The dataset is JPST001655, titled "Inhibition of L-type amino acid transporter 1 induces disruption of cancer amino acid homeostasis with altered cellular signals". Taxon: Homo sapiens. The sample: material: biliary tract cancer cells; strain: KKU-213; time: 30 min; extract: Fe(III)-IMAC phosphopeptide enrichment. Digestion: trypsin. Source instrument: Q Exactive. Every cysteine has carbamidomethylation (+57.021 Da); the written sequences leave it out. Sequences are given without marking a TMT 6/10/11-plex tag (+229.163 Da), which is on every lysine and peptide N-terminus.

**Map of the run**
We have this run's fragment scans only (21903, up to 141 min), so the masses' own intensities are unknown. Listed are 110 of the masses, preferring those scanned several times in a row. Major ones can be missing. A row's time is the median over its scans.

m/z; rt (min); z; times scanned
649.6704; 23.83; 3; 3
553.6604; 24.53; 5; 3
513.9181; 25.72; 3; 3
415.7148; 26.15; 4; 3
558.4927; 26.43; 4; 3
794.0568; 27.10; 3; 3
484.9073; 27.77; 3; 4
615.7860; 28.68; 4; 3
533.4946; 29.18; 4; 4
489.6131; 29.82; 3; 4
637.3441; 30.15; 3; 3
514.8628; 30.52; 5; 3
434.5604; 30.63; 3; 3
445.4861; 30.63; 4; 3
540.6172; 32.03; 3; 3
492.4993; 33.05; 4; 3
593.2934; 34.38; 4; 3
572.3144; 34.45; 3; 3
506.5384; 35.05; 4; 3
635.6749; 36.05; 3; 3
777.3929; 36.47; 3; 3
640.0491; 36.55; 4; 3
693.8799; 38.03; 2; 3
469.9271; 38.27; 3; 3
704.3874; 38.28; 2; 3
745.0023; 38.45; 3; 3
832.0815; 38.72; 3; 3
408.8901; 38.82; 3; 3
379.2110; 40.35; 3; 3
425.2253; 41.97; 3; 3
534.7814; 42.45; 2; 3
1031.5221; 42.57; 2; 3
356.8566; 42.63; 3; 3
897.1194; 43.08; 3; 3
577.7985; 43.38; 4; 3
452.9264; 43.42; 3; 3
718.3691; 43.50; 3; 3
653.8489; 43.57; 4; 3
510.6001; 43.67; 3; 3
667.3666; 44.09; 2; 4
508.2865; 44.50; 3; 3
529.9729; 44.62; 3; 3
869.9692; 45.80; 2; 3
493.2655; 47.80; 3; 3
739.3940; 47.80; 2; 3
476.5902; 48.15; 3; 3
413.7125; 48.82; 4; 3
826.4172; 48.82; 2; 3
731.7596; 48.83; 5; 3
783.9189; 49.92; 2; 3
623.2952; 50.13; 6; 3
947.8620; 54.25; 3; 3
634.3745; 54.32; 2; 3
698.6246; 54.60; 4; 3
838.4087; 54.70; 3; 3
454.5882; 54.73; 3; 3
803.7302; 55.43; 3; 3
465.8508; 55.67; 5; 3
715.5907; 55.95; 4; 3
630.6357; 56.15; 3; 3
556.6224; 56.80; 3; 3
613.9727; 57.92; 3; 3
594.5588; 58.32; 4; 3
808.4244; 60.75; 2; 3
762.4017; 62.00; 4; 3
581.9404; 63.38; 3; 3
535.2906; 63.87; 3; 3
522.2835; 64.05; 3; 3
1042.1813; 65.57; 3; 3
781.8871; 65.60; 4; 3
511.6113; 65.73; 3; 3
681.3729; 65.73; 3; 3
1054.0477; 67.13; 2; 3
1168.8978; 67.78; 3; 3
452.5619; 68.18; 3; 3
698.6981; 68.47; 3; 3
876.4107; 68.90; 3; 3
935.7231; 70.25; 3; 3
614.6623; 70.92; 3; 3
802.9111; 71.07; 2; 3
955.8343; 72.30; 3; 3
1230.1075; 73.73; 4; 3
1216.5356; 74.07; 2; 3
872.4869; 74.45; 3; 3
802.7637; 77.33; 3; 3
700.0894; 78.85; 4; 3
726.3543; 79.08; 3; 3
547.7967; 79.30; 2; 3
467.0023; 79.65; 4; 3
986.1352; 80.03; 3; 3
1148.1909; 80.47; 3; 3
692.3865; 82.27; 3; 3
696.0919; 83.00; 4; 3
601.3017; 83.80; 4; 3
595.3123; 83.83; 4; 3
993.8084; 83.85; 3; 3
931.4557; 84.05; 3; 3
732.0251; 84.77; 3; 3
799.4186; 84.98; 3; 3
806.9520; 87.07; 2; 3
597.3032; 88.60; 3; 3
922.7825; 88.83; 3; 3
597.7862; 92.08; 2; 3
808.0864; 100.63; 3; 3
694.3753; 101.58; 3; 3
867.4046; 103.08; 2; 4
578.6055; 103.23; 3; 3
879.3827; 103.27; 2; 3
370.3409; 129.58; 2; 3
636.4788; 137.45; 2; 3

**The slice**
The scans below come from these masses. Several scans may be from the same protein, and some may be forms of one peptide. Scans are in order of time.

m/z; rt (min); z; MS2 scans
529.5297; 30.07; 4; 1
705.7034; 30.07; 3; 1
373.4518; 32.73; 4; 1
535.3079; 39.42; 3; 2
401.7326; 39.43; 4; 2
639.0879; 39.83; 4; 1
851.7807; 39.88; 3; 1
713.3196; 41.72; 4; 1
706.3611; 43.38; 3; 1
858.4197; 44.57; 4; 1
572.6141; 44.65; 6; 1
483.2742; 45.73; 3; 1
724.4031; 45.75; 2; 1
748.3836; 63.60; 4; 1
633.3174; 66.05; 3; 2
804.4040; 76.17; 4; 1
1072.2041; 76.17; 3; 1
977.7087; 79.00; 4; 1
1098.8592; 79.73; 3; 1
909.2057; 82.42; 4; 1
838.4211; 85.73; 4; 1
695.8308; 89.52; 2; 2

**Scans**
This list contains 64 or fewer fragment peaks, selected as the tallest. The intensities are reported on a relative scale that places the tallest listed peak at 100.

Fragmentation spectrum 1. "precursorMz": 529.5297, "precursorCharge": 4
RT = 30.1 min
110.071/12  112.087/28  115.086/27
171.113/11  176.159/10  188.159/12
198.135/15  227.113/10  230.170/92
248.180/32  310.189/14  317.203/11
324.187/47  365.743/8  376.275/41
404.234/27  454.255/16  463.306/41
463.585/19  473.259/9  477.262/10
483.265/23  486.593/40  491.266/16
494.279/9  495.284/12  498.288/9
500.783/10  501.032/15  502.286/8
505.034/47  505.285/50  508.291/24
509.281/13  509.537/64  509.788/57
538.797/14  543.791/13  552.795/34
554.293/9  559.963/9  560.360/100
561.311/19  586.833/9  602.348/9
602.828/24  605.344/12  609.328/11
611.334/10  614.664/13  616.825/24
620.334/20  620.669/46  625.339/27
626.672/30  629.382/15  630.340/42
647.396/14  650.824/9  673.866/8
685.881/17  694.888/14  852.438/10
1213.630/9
Assignments:
y3	560.360
tag ion	230.170
parent-H3PO4^4 isotope	505.285
b4^2	324.187
parent-H3PO4^4	505.034
b4-NH3	630.340
y2	463.306
y1	376.275
b9^2	552.795
imm R-NH3	112.087
b2	404.234
b10^2	616.825
b11^3	463.585
b3	491.266
y4-H3PO4	629.382
b9-H2O^2	543.791
b8^2	509.281
b1	317.203
y9-H3PO4^2	586.833
b3-H2O	473.259
Match: SSSRPTTASQRS[Phospho]PSK (fairly high, 95%) or SSSRPTTAS[Phospho]QRSPSK (very low, 5%)
The fragments leave the site open.

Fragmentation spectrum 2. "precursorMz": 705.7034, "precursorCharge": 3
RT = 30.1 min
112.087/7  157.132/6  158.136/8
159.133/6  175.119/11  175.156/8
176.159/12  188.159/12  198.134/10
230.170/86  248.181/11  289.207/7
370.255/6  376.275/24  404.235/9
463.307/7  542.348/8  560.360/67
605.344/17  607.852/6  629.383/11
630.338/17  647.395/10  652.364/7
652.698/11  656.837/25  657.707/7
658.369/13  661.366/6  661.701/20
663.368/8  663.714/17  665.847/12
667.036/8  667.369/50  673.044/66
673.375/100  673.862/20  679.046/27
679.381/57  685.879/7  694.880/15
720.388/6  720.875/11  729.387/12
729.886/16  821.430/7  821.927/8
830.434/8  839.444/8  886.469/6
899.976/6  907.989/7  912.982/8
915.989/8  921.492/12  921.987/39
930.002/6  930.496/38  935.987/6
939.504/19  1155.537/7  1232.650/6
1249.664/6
The same neutral mass as scan 1, in a different charge state and at about the same time. The peaks in common include scan 1's b2, y1, y2 and y3.
Assignments:
parent-H3PO4^3 isotope	673.375
tag ion	230.170
y3	560.360
parent-H3PO4^3	673.044
y1	376.275
b4-NH3	630.338
b12-H3PO4^2 isotope	729.886
b11^2	694.880
b12-H3PO4^2	729.387
y4-H3PO4	629.383
b2	404.235
b14-H3PO4^2 isotope	821.927
y3-H2O	542.348
imm R-NH3	112.087
b14-H3PO4^2	821.430
y2	463.307
a1	289.207
b11-H2O^2	685.879
b10	1232.650
Match: SSSRPTTASQRS[Phospho]PSK (fairly high, 85%)

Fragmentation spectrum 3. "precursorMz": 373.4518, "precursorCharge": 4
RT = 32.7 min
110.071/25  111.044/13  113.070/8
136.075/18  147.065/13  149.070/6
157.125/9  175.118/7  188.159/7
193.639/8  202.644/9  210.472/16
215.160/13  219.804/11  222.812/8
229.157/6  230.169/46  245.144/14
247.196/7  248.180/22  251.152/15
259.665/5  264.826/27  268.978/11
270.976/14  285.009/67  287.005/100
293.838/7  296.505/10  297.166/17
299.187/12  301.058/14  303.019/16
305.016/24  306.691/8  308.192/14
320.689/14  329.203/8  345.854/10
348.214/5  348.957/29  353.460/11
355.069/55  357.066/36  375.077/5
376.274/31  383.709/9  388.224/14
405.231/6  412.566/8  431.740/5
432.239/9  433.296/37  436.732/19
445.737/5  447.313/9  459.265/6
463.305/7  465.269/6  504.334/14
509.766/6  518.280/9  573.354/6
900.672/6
Assignments:
tag ion	230.169
y2	433.296
y1	376.274
parent-H3PO4^4	348.957
imm Y	136.075
b2^2	251.152
y3	504.334
b3-NH3^2	320.689
b3^3	219.804
b1^2	193.639
b3^2	329.203
y4-H3PO4	573.354
Match: RDRYS[Phospho]AGK (low, 45%) or RDRY[Phospho]SAGK (very low, 20%)
The fragments leave the site open.

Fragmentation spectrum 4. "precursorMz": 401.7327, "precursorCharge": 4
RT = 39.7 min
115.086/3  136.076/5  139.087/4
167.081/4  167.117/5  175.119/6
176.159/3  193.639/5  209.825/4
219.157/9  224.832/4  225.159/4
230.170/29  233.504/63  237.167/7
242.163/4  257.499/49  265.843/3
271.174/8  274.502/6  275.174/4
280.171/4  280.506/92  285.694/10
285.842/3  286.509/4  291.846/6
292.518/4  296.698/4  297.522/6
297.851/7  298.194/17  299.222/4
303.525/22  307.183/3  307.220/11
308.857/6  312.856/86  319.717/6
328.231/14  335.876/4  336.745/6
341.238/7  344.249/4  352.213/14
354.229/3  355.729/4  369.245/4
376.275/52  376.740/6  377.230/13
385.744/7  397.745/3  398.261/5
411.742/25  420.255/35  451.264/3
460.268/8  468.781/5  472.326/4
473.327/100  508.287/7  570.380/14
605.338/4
Assignments:
y2	473.327
y1	376.275
b4^3	257.499
b5-H3PO4^2	420.255
tag ion	230.170
b3^2	328.231
y3	570.380
b4-NH3^2	377.230
y3^2	285.694
b3^3	219.157
y2^2	237.167
b4^2	385.744
b4-H2O^2	376.740
b3-NH3^2	319.717
b1^2	193.639
b6-H3PO4^2	468.781
Match: RLRDS[Phospho]PPPK (high, 99%)

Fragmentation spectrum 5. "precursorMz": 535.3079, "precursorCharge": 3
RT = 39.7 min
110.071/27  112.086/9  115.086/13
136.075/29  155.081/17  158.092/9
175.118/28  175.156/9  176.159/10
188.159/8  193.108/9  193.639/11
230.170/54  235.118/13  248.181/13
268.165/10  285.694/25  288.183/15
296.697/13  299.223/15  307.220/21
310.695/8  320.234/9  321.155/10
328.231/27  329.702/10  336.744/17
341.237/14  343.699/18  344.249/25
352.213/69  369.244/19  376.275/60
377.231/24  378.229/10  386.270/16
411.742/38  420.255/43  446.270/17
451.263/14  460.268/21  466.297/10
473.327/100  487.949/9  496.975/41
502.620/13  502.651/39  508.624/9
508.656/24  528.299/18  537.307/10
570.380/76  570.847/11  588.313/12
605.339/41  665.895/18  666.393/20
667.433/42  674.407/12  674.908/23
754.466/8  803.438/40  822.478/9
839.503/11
The same neutral mass as scan 4, at another charge and at about the same time. Shared peaks include scan 4's b1^2, b3^2, y1, y2, y3 and y3^2.
Assignments:
y2	473.327
y3	570.380
y1	376.275
tag ion	230.170
b5-H3PO4^2	420.255
y4	667.433
parent-H3PO4^3	502.651
b3^2	328.231
y3^2	285.694
b4-NH3^2	377.231
b1	386.270
b5-H3PO4	839.503
b1^2	193.639
imm R-NH3	112.086
Match: RLRDS[Phospho]PPPK (high, 99%)

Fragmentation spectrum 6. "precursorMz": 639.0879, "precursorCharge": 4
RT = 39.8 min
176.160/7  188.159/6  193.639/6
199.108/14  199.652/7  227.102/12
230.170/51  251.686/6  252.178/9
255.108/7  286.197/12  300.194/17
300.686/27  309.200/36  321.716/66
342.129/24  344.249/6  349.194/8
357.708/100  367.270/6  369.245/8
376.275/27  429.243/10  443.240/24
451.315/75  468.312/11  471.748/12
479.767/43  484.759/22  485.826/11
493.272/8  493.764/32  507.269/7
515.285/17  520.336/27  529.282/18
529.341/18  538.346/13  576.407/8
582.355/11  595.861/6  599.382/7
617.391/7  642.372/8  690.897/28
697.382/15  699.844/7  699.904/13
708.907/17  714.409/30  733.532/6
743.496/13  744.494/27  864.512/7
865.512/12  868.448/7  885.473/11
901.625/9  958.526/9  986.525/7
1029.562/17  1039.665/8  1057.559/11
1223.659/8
Assignments:
b4^2	357.708
y4^2	451.315
tag ion	230.170
b4	714.409
y1	376.275
int. PED	342.129
b6^2	443.240
b7-H3PO4^2	484.759
y6-H2O^2	529.341
b3^2	300.194
y9^2	708.907
b4-NH3	697.382
int. PE-CO	199.108
y6^2	538.346
y9-H2O^2	699.904
int. PE	227.102
b3-NH3	582.355
y5-H2O^2	485.826
b2-NH3	468.312
b6	885.473
y4	901.625
b4-NH3^2	349.194
b3	599.382
b6-NH3	868.448
b1^2	193.639
y2	733.532
y2^2	367.270
y7^2	595.861
Match: RVNN[Deamidated]GNT[Phospho]APEDSSPAKK (fairly high, 90%)

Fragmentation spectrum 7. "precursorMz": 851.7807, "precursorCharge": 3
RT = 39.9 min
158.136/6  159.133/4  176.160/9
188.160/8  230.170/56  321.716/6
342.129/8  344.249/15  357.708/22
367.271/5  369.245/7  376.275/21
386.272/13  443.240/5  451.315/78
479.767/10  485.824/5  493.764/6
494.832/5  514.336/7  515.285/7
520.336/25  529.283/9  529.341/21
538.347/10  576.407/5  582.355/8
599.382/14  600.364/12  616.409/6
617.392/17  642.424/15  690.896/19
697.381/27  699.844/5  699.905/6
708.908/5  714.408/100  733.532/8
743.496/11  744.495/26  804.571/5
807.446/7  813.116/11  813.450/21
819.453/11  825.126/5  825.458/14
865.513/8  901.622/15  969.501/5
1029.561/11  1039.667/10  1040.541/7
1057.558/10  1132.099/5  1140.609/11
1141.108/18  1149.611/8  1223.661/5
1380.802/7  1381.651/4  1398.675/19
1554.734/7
The same neutral mass as scan 6, in a different charge state and at about the same time. Shared peaks include scan 6's b6^2, y1, y2, y2^2, y4, y4^2, y6^2 and y9^2.
Assignments:
b4	714.408
y4^2	451.315
tag ion	230.170
b4-NH3	697.381
b4^2	357.708
y6-H2O^2	529.341
y1	376.275
y4	901.622
b3	599.382
b1	386.272
y6^2	538.347
b3-NH3	582.355
y2	733.532
int. PED	342.129
b13-H3PO4	1554.734
b16-H3PO4^2	1040.541
y9-H2O^2	699.905
y5^2	494.832
y5-H2O^2	485.824
y2^2	367.271
y9^2	708.908
y3	804.571
b6^2	443.240
Match: RVNN[Deamidated]GNT[Phospho]APEDSSPAKK (fairly high, 90%)

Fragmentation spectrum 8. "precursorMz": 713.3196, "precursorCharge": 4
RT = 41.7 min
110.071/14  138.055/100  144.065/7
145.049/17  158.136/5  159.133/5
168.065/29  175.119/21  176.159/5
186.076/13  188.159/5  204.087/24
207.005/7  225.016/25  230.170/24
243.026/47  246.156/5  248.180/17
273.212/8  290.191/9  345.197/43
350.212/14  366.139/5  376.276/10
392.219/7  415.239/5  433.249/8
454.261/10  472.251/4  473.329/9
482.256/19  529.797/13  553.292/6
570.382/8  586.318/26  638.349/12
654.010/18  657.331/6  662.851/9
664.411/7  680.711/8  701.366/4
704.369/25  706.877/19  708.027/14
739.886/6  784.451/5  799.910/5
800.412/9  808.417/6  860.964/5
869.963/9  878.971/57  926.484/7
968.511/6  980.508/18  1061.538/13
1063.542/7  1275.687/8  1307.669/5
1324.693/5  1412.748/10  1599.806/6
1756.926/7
Assignments: nothing assigned
Match: no confident match

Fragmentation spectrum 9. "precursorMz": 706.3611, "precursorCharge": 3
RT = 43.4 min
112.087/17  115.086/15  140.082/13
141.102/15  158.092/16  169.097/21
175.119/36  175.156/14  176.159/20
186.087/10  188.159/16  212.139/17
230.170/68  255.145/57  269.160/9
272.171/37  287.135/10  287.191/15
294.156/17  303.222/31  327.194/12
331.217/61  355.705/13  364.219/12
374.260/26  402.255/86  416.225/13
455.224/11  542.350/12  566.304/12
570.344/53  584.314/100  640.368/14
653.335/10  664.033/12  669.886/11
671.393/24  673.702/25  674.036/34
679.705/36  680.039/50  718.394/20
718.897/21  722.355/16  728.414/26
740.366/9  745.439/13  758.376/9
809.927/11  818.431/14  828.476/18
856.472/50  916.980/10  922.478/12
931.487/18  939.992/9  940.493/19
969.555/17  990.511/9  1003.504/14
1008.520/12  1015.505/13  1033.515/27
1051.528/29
Assignments:
y6	584.314
b2	402.255
tag ion	230.170
b1	331.217
y2-NH3	255.145
b4	570.344
b7	856.472
y2	272.171
y1	175.119
parent-H3PO4^3 isotope	674.036
a1	303.222
b6	728.414
a2	374.260
parent-H3PO4^3	673.702
b5	671.393
b13-H3PO4^2 isotope	718.897
int. AP	169.097
b13-H3PO4^2	718.394
a7	828.476
imm R-NH3	112.087
b8	969.555
y1-NH3	158.092
int. AP-CO	141.102
b11^2	640.368
y4	416.225
y6-H2O	566.304
a4	542.350
int. PATGQ	455.224
int. GQ	186.087
int. TGQ	287.135
y7-H3PO4	653.335
y8-H3PO4	740.366
b13-H2O^2	758.376
Match: TAPATGQLPGRSS[Phospho]PAGSPR (fairly high, 95%)

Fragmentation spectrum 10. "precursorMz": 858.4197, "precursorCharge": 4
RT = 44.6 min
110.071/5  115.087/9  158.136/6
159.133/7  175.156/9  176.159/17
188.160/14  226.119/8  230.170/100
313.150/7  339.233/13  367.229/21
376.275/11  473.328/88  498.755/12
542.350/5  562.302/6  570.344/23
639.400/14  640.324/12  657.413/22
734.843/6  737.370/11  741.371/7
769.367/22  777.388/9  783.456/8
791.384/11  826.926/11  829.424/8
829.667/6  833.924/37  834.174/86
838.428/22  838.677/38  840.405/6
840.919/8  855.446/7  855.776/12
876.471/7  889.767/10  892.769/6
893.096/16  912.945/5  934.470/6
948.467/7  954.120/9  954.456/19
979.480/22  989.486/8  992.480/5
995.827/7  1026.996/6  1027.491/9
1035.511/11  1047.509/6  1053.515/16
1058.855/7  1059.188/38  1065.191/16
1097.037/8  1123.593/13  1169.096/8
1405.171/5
Assignments:
tag ion	230.170
y2	473.328
parent-H3PO4^4 isotope	834.174
parent-H3PO4^4	833.924
b7-NH3	979.480
b5	769.367
y4	657.413
b1	367.229
y4-H2O	639.400
a1	339.233
y10-H3PO4	1123.593
b7^2	498.755
b4	640.324
b12^2	791.384
b19^3	737.370
y16-H3PO4^2	826.926
y1	376.275
b18^2	1027.491
b19-NH3^2	1097.037
y22-H3PO4^2	1169.096
b13^2	840.919
y6-H3PO4	783.456
int. PQ	226.119
b16^2	948.467
a5	741.371
y17-H3PO4^2	876.471
int. PQS	313.150
b11^2	734.843
b6	840.405
y10-H3PO4^2	562.302
imm H	110.071
b15^2	912.945
y3-H2O	542.350
Match: HGSEEARPQSCLVGSATGRPGGEGS[Phospho]PSPK (medium, 65%) or HGSEEARPQSCLVGSATGRPGGEGSPS[Phospho]PK (very low, 30%)
The fragments leave the site open.

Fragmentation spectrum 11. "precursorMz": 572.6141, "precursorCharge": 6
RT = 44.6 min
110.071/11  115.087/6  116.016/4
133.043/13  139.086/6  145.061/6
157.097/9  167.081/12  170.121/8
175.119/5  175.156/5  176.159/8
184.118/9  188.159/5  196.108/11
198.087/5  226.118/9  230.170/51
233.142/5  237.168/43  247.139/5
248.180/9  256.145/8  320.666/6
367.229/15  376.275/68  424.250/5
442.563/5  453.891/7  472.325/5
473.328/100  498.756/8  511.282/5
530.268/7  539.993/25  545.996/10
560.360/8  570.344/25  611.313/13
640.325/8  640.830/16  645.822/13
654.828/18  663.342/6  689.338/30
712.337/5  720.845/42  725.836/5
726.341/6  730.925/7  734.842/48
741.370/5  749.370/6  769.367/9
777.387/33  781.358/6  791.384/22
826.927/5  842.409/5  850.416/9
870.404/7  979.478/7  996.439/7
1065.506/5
Assignments:
y2	473.328
y1	376.275
tag ion	230.170
b11^2	734.842
y2^2	237.168
y11^2	689.338
b12^2	791.384
b10^2	654.828
b1	367.229
b10-H2O^2	645.822
b9^2	611.313
imm C(cam)	133.043
imm H	110.071
b1^2	184.118
int. VG	157.097
int. PQ	226.118
b5	769.367
b7^2	498.756
b4	640.325
y3	560.360
b3^2	256.145
b7-NH3	979.478
int. GS	145.061
b11-H2O^2 isotope	726.341
b4^2	320.666
b3	511.282
b3-H2O^2	247.139
y16-H3PO4^2	826.927
b11-H2O^2	725.836
b2	424.250
a5	741.370
Match: HGSEEARPQSCLVGSATGRPGGEGS[Phospho]PSPK (low, 50%) or HGSEEARPQSCLVGS[Phospho]ATGRPGGEGSPSPK (very low, 30%) or HGSEEARPQSCLVGSAT[Phospho]GRPGGEGSPSPK (very low, 15%)
The fragments leave the site open.

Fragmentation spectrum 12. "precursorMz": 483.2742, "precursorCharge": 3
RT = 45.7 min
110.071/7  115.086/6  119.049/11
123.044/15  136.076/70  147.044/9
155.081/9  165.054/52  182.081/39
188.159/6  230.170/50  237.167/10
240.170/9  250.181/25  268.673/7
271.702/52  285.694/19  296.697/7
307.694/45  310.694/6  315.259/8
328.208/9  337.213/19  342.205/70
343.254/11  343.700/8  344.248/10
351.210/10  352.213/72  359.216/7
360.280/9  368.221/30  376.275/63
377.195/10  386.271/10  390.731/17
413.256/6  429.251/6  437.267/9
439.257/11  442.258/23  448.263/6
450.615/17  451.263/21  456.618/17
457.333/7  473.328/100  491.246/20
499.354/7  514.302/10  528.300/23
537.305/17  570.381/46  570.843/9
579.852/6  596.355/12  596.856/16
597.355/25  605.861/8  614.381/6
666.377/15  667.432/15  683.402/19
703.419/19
Relative to scan 4, the neutral mass is about 156.10 Da lighter. The peaks in common include scan 4's y1, y2, y2^2, y3 and y3^2. Shifted by that mass, divided by the ion's charge: that scan's b3^2 to 250.181 (b2^2 here), b4^2 to 307.694 (b3^2 here).
Assignments:
y2	473.328
b4-H3PO4^2	342.205
y1	376.275
tag ion	230.170
y3	570.381
b3^2	307.694
b2^2	250.181
b3-NH3	597.355
b4-H3PO4	683.402
y3^2	285.694
parent-H3PO4^3	450.615
b5-H3PO4^2	390.731
y4	667.432
b1	343.254
b6-H3PO4^2	439.257
y2^2	237.167
a1	315.259
b2	499.354
b3	614.381
Match: LRDS[Phospho]PPPK (high, 99%)

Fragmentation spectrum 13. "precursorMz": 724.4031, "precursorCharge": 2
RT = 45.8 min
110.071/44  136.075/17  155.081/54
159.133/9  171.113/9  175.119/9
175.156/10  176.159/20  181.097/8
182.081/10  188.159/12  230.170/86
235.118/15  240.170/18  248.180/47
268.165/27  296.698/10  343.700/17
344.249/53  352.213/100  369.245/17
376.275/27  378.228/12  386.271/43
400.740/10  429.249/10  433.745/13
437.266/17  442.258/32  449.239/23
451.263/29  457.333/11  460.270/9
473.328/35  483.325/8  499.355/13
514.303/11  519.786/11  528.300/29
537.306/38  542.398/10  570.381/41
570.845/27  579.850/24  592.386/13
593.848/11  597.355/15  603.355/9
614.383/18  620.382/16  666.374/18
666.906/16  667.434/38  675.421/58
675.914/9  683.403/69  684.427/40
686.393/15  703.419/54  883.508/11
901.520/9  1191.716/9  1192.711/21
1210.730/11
The same neutral mass as scan 12, in a different charge state and at about the same time. Shared peaks include that scan's b2, b3, y1, y2, y3 and y4.
Assignments:
tag ion	230.170
b4-H3PO4	683.403
parent-H3PO4^2	675.421
y3	570.381
y4	667.434
y2	473.328
y1	376.275
b3	614.383
b3-NH3	597.355
b2	499.355
Match: LRDS[Phospho]PPPK (fairly high, 90%)

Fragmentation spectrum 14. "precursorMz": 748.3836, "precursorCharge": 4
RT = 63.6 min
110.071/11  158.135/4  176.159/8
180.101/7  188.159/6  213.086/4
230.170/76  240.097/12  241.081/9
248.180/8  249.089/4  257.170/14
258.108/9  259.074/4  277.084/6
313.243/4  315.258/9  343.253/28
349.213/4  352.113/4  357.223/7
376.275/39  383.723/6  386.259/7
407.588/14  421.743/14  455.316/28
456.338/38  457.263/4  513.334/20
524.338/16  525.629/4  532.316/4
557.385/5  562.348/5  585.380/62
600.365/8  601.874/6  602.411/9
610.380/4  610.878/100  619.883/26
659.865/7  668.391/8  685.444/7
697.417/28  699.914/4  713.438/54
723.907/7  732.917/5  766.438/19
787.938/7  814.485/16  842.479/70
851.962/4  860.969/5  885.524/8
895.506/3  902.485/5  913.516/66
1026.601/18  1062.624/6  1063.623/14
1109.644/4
Assignments: nothing assigned
Match: no peptide assigned

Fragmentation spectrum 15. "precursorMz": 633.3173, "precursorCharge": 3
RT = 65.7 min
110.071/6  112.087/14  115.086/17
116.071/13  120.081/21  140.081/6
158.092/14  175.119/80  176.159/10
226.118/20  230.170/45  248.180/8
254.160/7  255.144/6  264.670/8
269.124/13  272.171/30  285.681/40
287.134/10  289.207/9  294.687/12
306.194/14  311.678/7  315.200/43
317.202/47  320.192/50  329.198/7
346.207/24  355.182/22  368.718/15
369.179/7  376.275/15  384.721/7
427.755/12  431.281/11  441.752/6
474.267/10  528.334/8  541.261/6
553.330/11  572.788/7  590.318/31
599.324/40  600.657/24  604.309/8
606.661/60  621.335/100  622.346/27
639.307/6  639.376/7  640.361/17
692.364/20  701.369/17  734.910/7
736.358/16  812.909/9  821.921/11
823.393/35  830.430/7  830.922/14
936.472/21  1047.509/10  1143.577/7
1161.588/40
Assignments:
y5	621.335
y1	175.119
b4-H3PO4^2	320.192
b1	317.202
tag ion	230.170
y10	1161.588
b3^2	285.681
y7	823.393
b9-H3PO4^2	590.318
parent-H3PO4^3	600.657
imm F	120.081
y8	936.472
b11-H3PO4^2	692.364
int. PQ	226.118
y6	736.358
b5-H3PO4^2	368.718
y1-NH3	158.092
imm R-NH3	112.087
b3-NH3	553.330
y2-NH3	287.134
y9-NH3	1047.509
y4	474.267
a1	289.207
y5-NH3	604.309
b8-H2O^2	572.788
b4-H3PO4	639.376
int. PR	254.160
b4^2	369.179
y10-H2O	1143.577
int. PQLSD	541.261
b9^2	639.307
Match: SPRS[Phospho]PQLSDFGLER (high, 99%)

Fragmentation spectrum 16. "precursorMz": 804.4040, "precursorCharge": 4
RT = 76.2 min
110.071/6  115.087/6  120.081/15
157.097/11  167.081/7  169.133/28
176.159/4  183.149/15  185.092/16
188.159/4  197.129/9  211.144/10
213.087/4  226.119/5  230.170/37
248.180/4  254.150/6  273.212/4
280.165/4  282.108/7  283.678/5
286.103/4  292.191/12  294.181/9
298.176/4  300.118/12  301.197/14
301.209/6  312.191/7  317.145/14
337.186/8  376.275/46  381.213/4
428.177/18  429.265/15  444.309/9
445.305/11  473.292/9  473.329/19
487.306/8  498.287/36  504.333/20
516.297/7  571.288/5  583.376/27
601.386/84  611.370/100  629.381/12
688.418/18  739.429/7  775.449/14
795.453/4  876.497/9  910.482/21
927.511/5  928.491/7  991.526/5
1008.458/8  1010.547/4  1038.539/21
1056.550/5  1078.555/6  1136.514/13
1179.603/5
Assignments:
b4-H2O	611.370
y3	601.386
y1	376.275
tag ion	230.170
b3-H2O	498.287
int. PV-CO	169.133
y3-H2O	583.376
b8-H3PO4	1038.539
b7-H3PO4	910.482
y2	504.333
y4	688.418
int. SP	185.092
imm F	120.081
b2	429.265
int. LP-CO	183.149
y3^2	301.197
y5	775.449
b8	1136.514
b4	629.381
int. VG	157.097
int. LP	211.144
int. PV	197.129
int. PLT-H2O	294.181
y6	876.497
y2-NH3	487.306
b7	1008.458
int. SP-H2O	167.081
int. PLT	312.191
b3	516.297
y8	1078.555
b1	301.209
int. PVG	254.150
int. QP	226.119
y7	991.526
y9	1179.603
int. SLP	298.176
b6-H3PO4	795.453
a1	273.212
int. SLP-H2O	280.165
Match: AQSLPS[Phospho]DQPVGTFSPLTTSDTSSPQK (medium, 80%) or AQSLPSDQPVGTFS[Phospho]PLTTSDTSSPQK (very low, 10%)
The fragments leave the site open.

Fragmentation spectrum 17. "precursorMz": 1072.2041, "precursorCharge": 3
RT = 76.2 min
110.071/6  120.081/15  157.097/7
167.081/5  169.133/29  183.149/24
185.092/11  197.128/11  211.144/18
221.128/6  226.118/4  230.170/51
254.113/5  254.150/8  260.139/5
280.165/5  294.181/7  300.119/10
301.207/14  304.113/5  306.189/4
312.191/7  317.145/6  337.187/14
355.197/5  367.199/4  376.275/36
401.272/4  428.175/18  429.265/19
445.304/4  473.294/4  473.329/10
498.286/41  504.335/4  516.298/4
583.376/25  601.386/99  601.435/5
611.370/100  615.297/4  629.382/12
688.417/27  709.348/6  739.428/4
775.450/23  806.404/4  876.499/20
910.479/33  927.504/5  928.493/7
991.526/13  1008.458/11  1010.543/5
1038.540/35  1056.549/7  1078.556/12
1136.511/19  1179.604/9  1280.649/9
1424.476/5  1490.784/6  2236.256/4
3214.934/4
Assignments:
b4-H3PO4	611.370
y3	601.386
tag ion	230.170
b3-H3PO4	498.286
y1	376.275
b8-H3PO4	1038.540
b7-H3PO4	910.479
int. PV-CO	169.133
y4	688.417
y3-H2O	583.376
int. LP-CO	183.149
y5	775.450
y6	876.499
b8	1136.511
b2	429.265
int. PSDQ	428.175
int. LP	211.144
imm F	120.081
b1	301.207
y7	991.526
y8	1078.556
b7	1008.458
int. PV	197.128
int. PS	185.092
int. PSD	300.119
y9	1179.604
y10	1280.649
int. PVG	254.150
int. VG	157.097
int. PLT-H2O	294.181
int. PLT	312.191
b4	709.348
y12	1490.784
int. PS-H2O	167.081
int. TSD	304.113
int. PVGT	355.197
int. QP	226.118
y2	504.335
b5	806.404
a2	401.272
int. PLTTSD	615.297
Match: AQS[Phospho]LPSDQPVGTFSPLTTSDTSSPQK (fairly high, 95%)

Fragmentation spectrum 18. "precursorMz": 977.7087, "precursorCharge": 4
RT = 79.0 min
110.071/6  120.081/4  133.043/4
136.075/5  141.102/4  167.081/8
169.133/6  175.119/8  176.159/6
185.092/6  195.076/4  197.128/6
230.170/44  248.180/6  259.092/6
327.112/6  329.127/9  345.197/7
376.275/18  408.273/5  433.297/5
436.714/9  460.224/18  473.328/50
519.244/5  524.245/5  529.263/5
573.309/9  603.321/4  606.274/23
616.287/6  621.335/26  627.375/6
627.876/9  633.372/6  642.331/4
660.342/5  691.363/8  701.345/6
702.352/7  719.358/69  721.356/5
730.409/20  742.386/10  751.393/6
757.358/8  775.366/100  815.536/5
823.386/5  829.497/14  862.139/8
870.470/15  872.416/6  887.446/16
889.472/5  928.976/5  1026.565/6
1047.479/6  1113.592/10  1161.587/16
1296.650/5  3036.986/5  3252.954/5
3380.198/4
Assignments:
b5	775.366
tag ion	230.170
y5	621.335
b2	460.224
y10	1161.587
y13-H3PO4^2	742.386
b3	573.309
y1	175.119
b5-H2O	757.358
b1	345.197
b6	872.416
b4	660.342
y7	823.386
y5-H2O	603.321
b4-H2O	642.331
imm F	120.081
imm C(cam)	133.043
Match: DDLSDPPVASSCISEKS[Phospho]PRS[Phospho]PQLSDFGLER (very low, 35%) or DDLSDPPVAS[Phospho]SCISEKS[Phospho]PRSPQLSDFGLER (very low, 10%) or DDLSDPPVASS[Phospho]CISEKS[Phospho]PRSPQLSDFGLER (very low, 10%) or DDLSDPPVASSCIS[Phospho]EKS[Phospho]PRSPQLSDFGLER (very low, 10%)
The fragments leave the site open.

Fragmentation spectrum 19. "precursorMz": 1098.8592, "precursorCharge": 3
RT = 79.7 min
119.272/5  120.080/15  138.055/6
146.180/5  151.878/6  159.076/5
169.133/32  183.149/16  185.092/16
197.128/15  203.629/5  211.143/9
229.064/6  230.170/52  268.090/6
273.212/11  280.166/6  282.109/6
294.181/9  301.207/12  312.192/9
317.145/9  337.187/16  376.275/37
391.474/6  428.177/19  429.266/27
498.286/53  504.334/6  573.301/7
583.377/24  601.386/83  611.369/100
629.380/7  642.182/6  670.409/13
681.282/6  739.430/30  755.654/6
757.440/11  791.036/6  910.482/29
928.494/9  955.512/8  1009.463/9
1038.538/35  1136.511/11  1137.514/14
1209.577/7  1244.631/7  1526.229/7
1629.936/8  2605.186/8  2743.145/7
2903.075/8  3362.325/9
Assignments:
b4-H2O	611.369
y3	601.386
b3-H2O	498.286
tag ion	230.170
y1	376.275
b8-H3PO4	1038.538
int. PV-CO	169.133
b7-H3PO4	910.482
b2	429.266
y3-H2O	583.377
int. SP	185.092
int. LP-CO	183.149
imm F	120.080
int. PV	197.128
b8 isotope	1137.514
y4-H3PO4	670.409
b1	301.207
y5-H3PO4	757.440
b8	1136.511
a1	273.212
int. LP	211.143
int. PLT-H2O	294.181
int. PLT	312.192
b4	629.380
y2	504.334
int. GT	159.076
Match: AQSLPS[Phospho]DQPVGTFSPLTTSDTSS[Phospho]PQK (low, 40%) or AQS[Phospho]LPSDQPVGTFSPLTTSDTSS[Phospho]PQK (very low, 35%)
The fragments leave the site open.

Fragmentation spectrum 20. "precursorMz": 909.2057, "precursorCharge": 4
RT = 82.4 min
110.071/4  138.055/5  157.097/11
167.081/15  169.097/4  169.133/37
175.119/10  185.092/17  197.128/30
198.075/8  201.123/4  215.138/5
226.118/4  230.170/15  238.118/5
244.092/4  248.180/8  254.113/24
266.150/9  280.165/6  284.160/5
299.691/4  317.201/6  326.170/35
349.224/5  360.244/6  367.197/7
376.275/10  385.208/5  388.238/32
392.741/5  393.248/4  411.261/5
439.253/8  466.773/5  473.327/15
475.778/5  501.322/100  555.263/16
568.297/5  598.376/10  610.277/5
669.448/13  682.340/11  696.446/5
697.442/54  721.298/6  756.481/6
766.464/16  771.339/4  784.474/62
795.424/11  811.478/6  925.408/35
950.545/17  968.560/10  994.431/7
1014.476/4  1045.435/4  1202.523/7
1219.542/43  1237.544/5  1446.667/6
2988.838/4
Assignments:
b3	501.322
b6	784.474
b5	697.442
y11-H3PO4	1219.542
int. PV-CO	169.133
y8	925.408
int. PVE	326.170
b2	388.238
int. PV	197.128
int. SP	185.092
b8-H2O	950.545
y4	555.263
b6-H2O	766.464
int. SP-H2O	167.081
a3	473.327
tag ion	230.170
a5	669.448
int. PVEIEN	682.340
int. SP-CO	157.097
b4	598.376
y1	175.119
b8	968.560
int. PVS-H2O	266.150
int. PVEI	439.253
y9-H3PO4	994.431
a2	360.244
y13-H3PO4	1446.667
b1	317.201
a6	756.481
y11-H3PO4^2	610.277
int. PVS	284.160
int. PVEIE	568.297
int. SPSI	385.208
int. EN	244.092
int. PVPV	393.248
imm H	110.071
int. SI	201.123
int. PQ	226.118
y6	771.339
int. AP	169.097
Match: SALPVSPSISSAPVPVEIENLPQS[Phospho]PGTDQHDR (fairly high, 90%)

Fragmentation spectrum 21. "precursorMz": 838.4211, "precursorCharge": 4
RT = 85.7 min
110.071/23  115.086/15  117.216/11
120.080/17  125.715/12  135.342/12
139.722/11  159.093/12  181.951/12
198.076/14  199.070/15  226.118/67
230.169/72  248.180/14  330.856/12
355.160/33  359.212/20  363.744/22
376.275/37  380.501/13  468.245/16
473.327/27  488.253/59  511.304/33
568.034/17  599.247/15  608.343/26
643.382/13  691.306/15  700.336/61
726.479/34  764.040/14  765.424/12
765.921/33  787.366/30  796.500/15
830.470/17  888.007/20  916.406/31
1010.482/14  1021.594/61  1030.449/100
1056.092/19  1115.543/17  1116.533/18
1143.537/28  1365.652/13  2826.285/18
Assignments:
b7	1030.449
tag ion	230.169
int. PQ	226.118
b4	700.336
y7-H3PO4	1021.594
b2	488.253
y1	376.275
y4	726.479
y7-H3PO4^2	511.304
int. PQE	355.160
b6	916.406
b5	787.366
b8	1143.537
y9-H3PO4^2	608.343
imm H	110.071
y4^2	363.744
b1	359.212
a8	1115.543
int. IPQE	468.245
y12-H3PO4^2	765.424
Match: EEPDSENIPQELLSNLGHPES[Phospho]PPRK (high, 99%)

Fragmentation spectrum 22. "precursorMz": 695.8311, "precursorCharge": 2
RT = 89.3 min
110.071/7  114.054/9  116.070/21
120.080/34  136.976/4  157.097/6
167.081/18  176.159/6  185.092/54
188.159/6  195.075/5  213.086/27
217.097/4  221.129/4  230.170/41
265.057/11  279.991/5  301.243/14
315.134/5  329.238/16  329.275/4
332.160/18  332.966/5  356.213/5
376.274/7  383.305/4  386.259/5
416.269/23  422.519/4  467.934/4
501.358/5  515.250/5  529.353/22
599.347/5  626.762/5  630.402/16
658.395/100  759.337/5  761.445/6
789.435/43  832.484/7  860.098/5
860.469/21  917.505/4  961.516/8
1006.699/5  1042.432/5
Assignments:
b4	658.395
y2-H3PO4	185.092
b5	789.435
tag ion	230.170
imm F	120.080
b2	416.269
b3	529.353
y1	116.070
b6	860.469
y3-H3PO4	332.160
b1	329.238
a4	630.402
a1	301.243
y2-H2O	265.057
b7	961.516
a5	761.445
a3	501.358
Match: VSLEMATFS[Phospho]P (high, 99%)

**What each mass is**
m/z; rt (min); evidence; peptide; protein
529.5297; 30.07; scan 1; SSSRPTTASQRS[Phospho]PSK (site uncertain); ZSWIM8
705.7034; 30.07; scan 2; SSSRPTTASQRS[Phospho]PSK; ZSWIM8
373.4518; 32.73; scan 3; RDRYS[Phospho]AGK (only a guess); DDX5, if the peptide is right
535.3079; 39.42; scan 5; RLRDS[Phospho]PPPK; PAK6
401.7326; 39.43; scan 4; RLRDS[Phospho]PPPK; PAK6
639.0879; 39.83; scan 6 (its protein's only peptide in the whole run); RVNN[Deamidated]GNT[Phospho]APEDSSPAKK; PARP2 (rests on one peptide)
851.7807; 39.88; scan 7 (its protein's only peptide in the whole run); RVNN[Deamidated]GNT[Phospho]APEDSSPAKK; PARP2 (rests on one peptide)
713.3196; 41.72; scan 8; unknown; -
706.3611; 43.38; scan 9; TAPATGQLPGRSS[Phospho]PAGSPR; PAK6
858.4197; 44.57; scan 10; HGSEEARPQSCLVGSATGRPGGEGS[Phospho]PSPK (site uncertain); PAK6
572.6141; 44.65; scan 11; HGSEEARPQSCLVGSATGRPGGEGS[Phospho]PSPK (site uncertain); PAK6
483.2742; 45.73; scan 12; LRDS[Phospho]PPPK; PAK6
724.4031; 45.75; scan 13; LRDS[Phospho]PPPK; PAK6
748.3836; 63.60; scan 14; unknown; -
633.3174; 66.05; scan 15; SPRS[Phospho]PQLSDFGLER; SKA3
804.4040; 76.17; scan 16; AQSLPS[Phospho]DQPVGTFSPLTTSDTSSPQK (site uncertain); PAK6
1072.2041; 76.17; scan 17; AQS[Phospho]LPSDQPVGTFSPLTTSDTSSPQK; PAK6
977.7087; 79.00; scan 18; DDLSDPPVASSCISEKS[Phospho]PRS[Phospho]PQLSDFGLER (only a guess); SKA3, if the peptide is right
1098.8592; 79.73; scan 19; AQSLPS[Phospho]DQPVGTFSPLTTSDTSS[Phospho]PQK (only a guess); PAK6, if the peptide is right
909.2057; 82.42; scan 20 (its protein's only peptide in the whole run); SALPVSPSISSAPVPVEIENLPQS[Phospho]PGTDQHDR; EPB41L5 (rests on one peptide)
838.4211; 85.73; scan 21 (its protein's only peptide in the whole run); EEPDSENIPQELLSNLGHPES[Phospho]PPRK; SKP2 (rests on one peptide)
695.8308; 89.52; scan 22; VSLEMATFS[Phospho]P; ZSWIM8

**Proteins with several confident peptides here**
- Scans 1, 2 and 22: 2 peptides of Zinc finger SWIM domain-containing protein 8 (ZSWIM8, A7E2V4). These scans cover residues 1029-1043 and 1828-1837 of its 1837 residues.
- Scans 4, 5, 9, 10, 11, 12, 13, 16 and 17: 5 peptides of Serine/threonine-protein kinase PAK 6 (PAK6, Q9NQU5). These scans cover residues 222-250, 306-331, 335-353 and 612-620 of its 681 residues. Scan 19 may belong here too.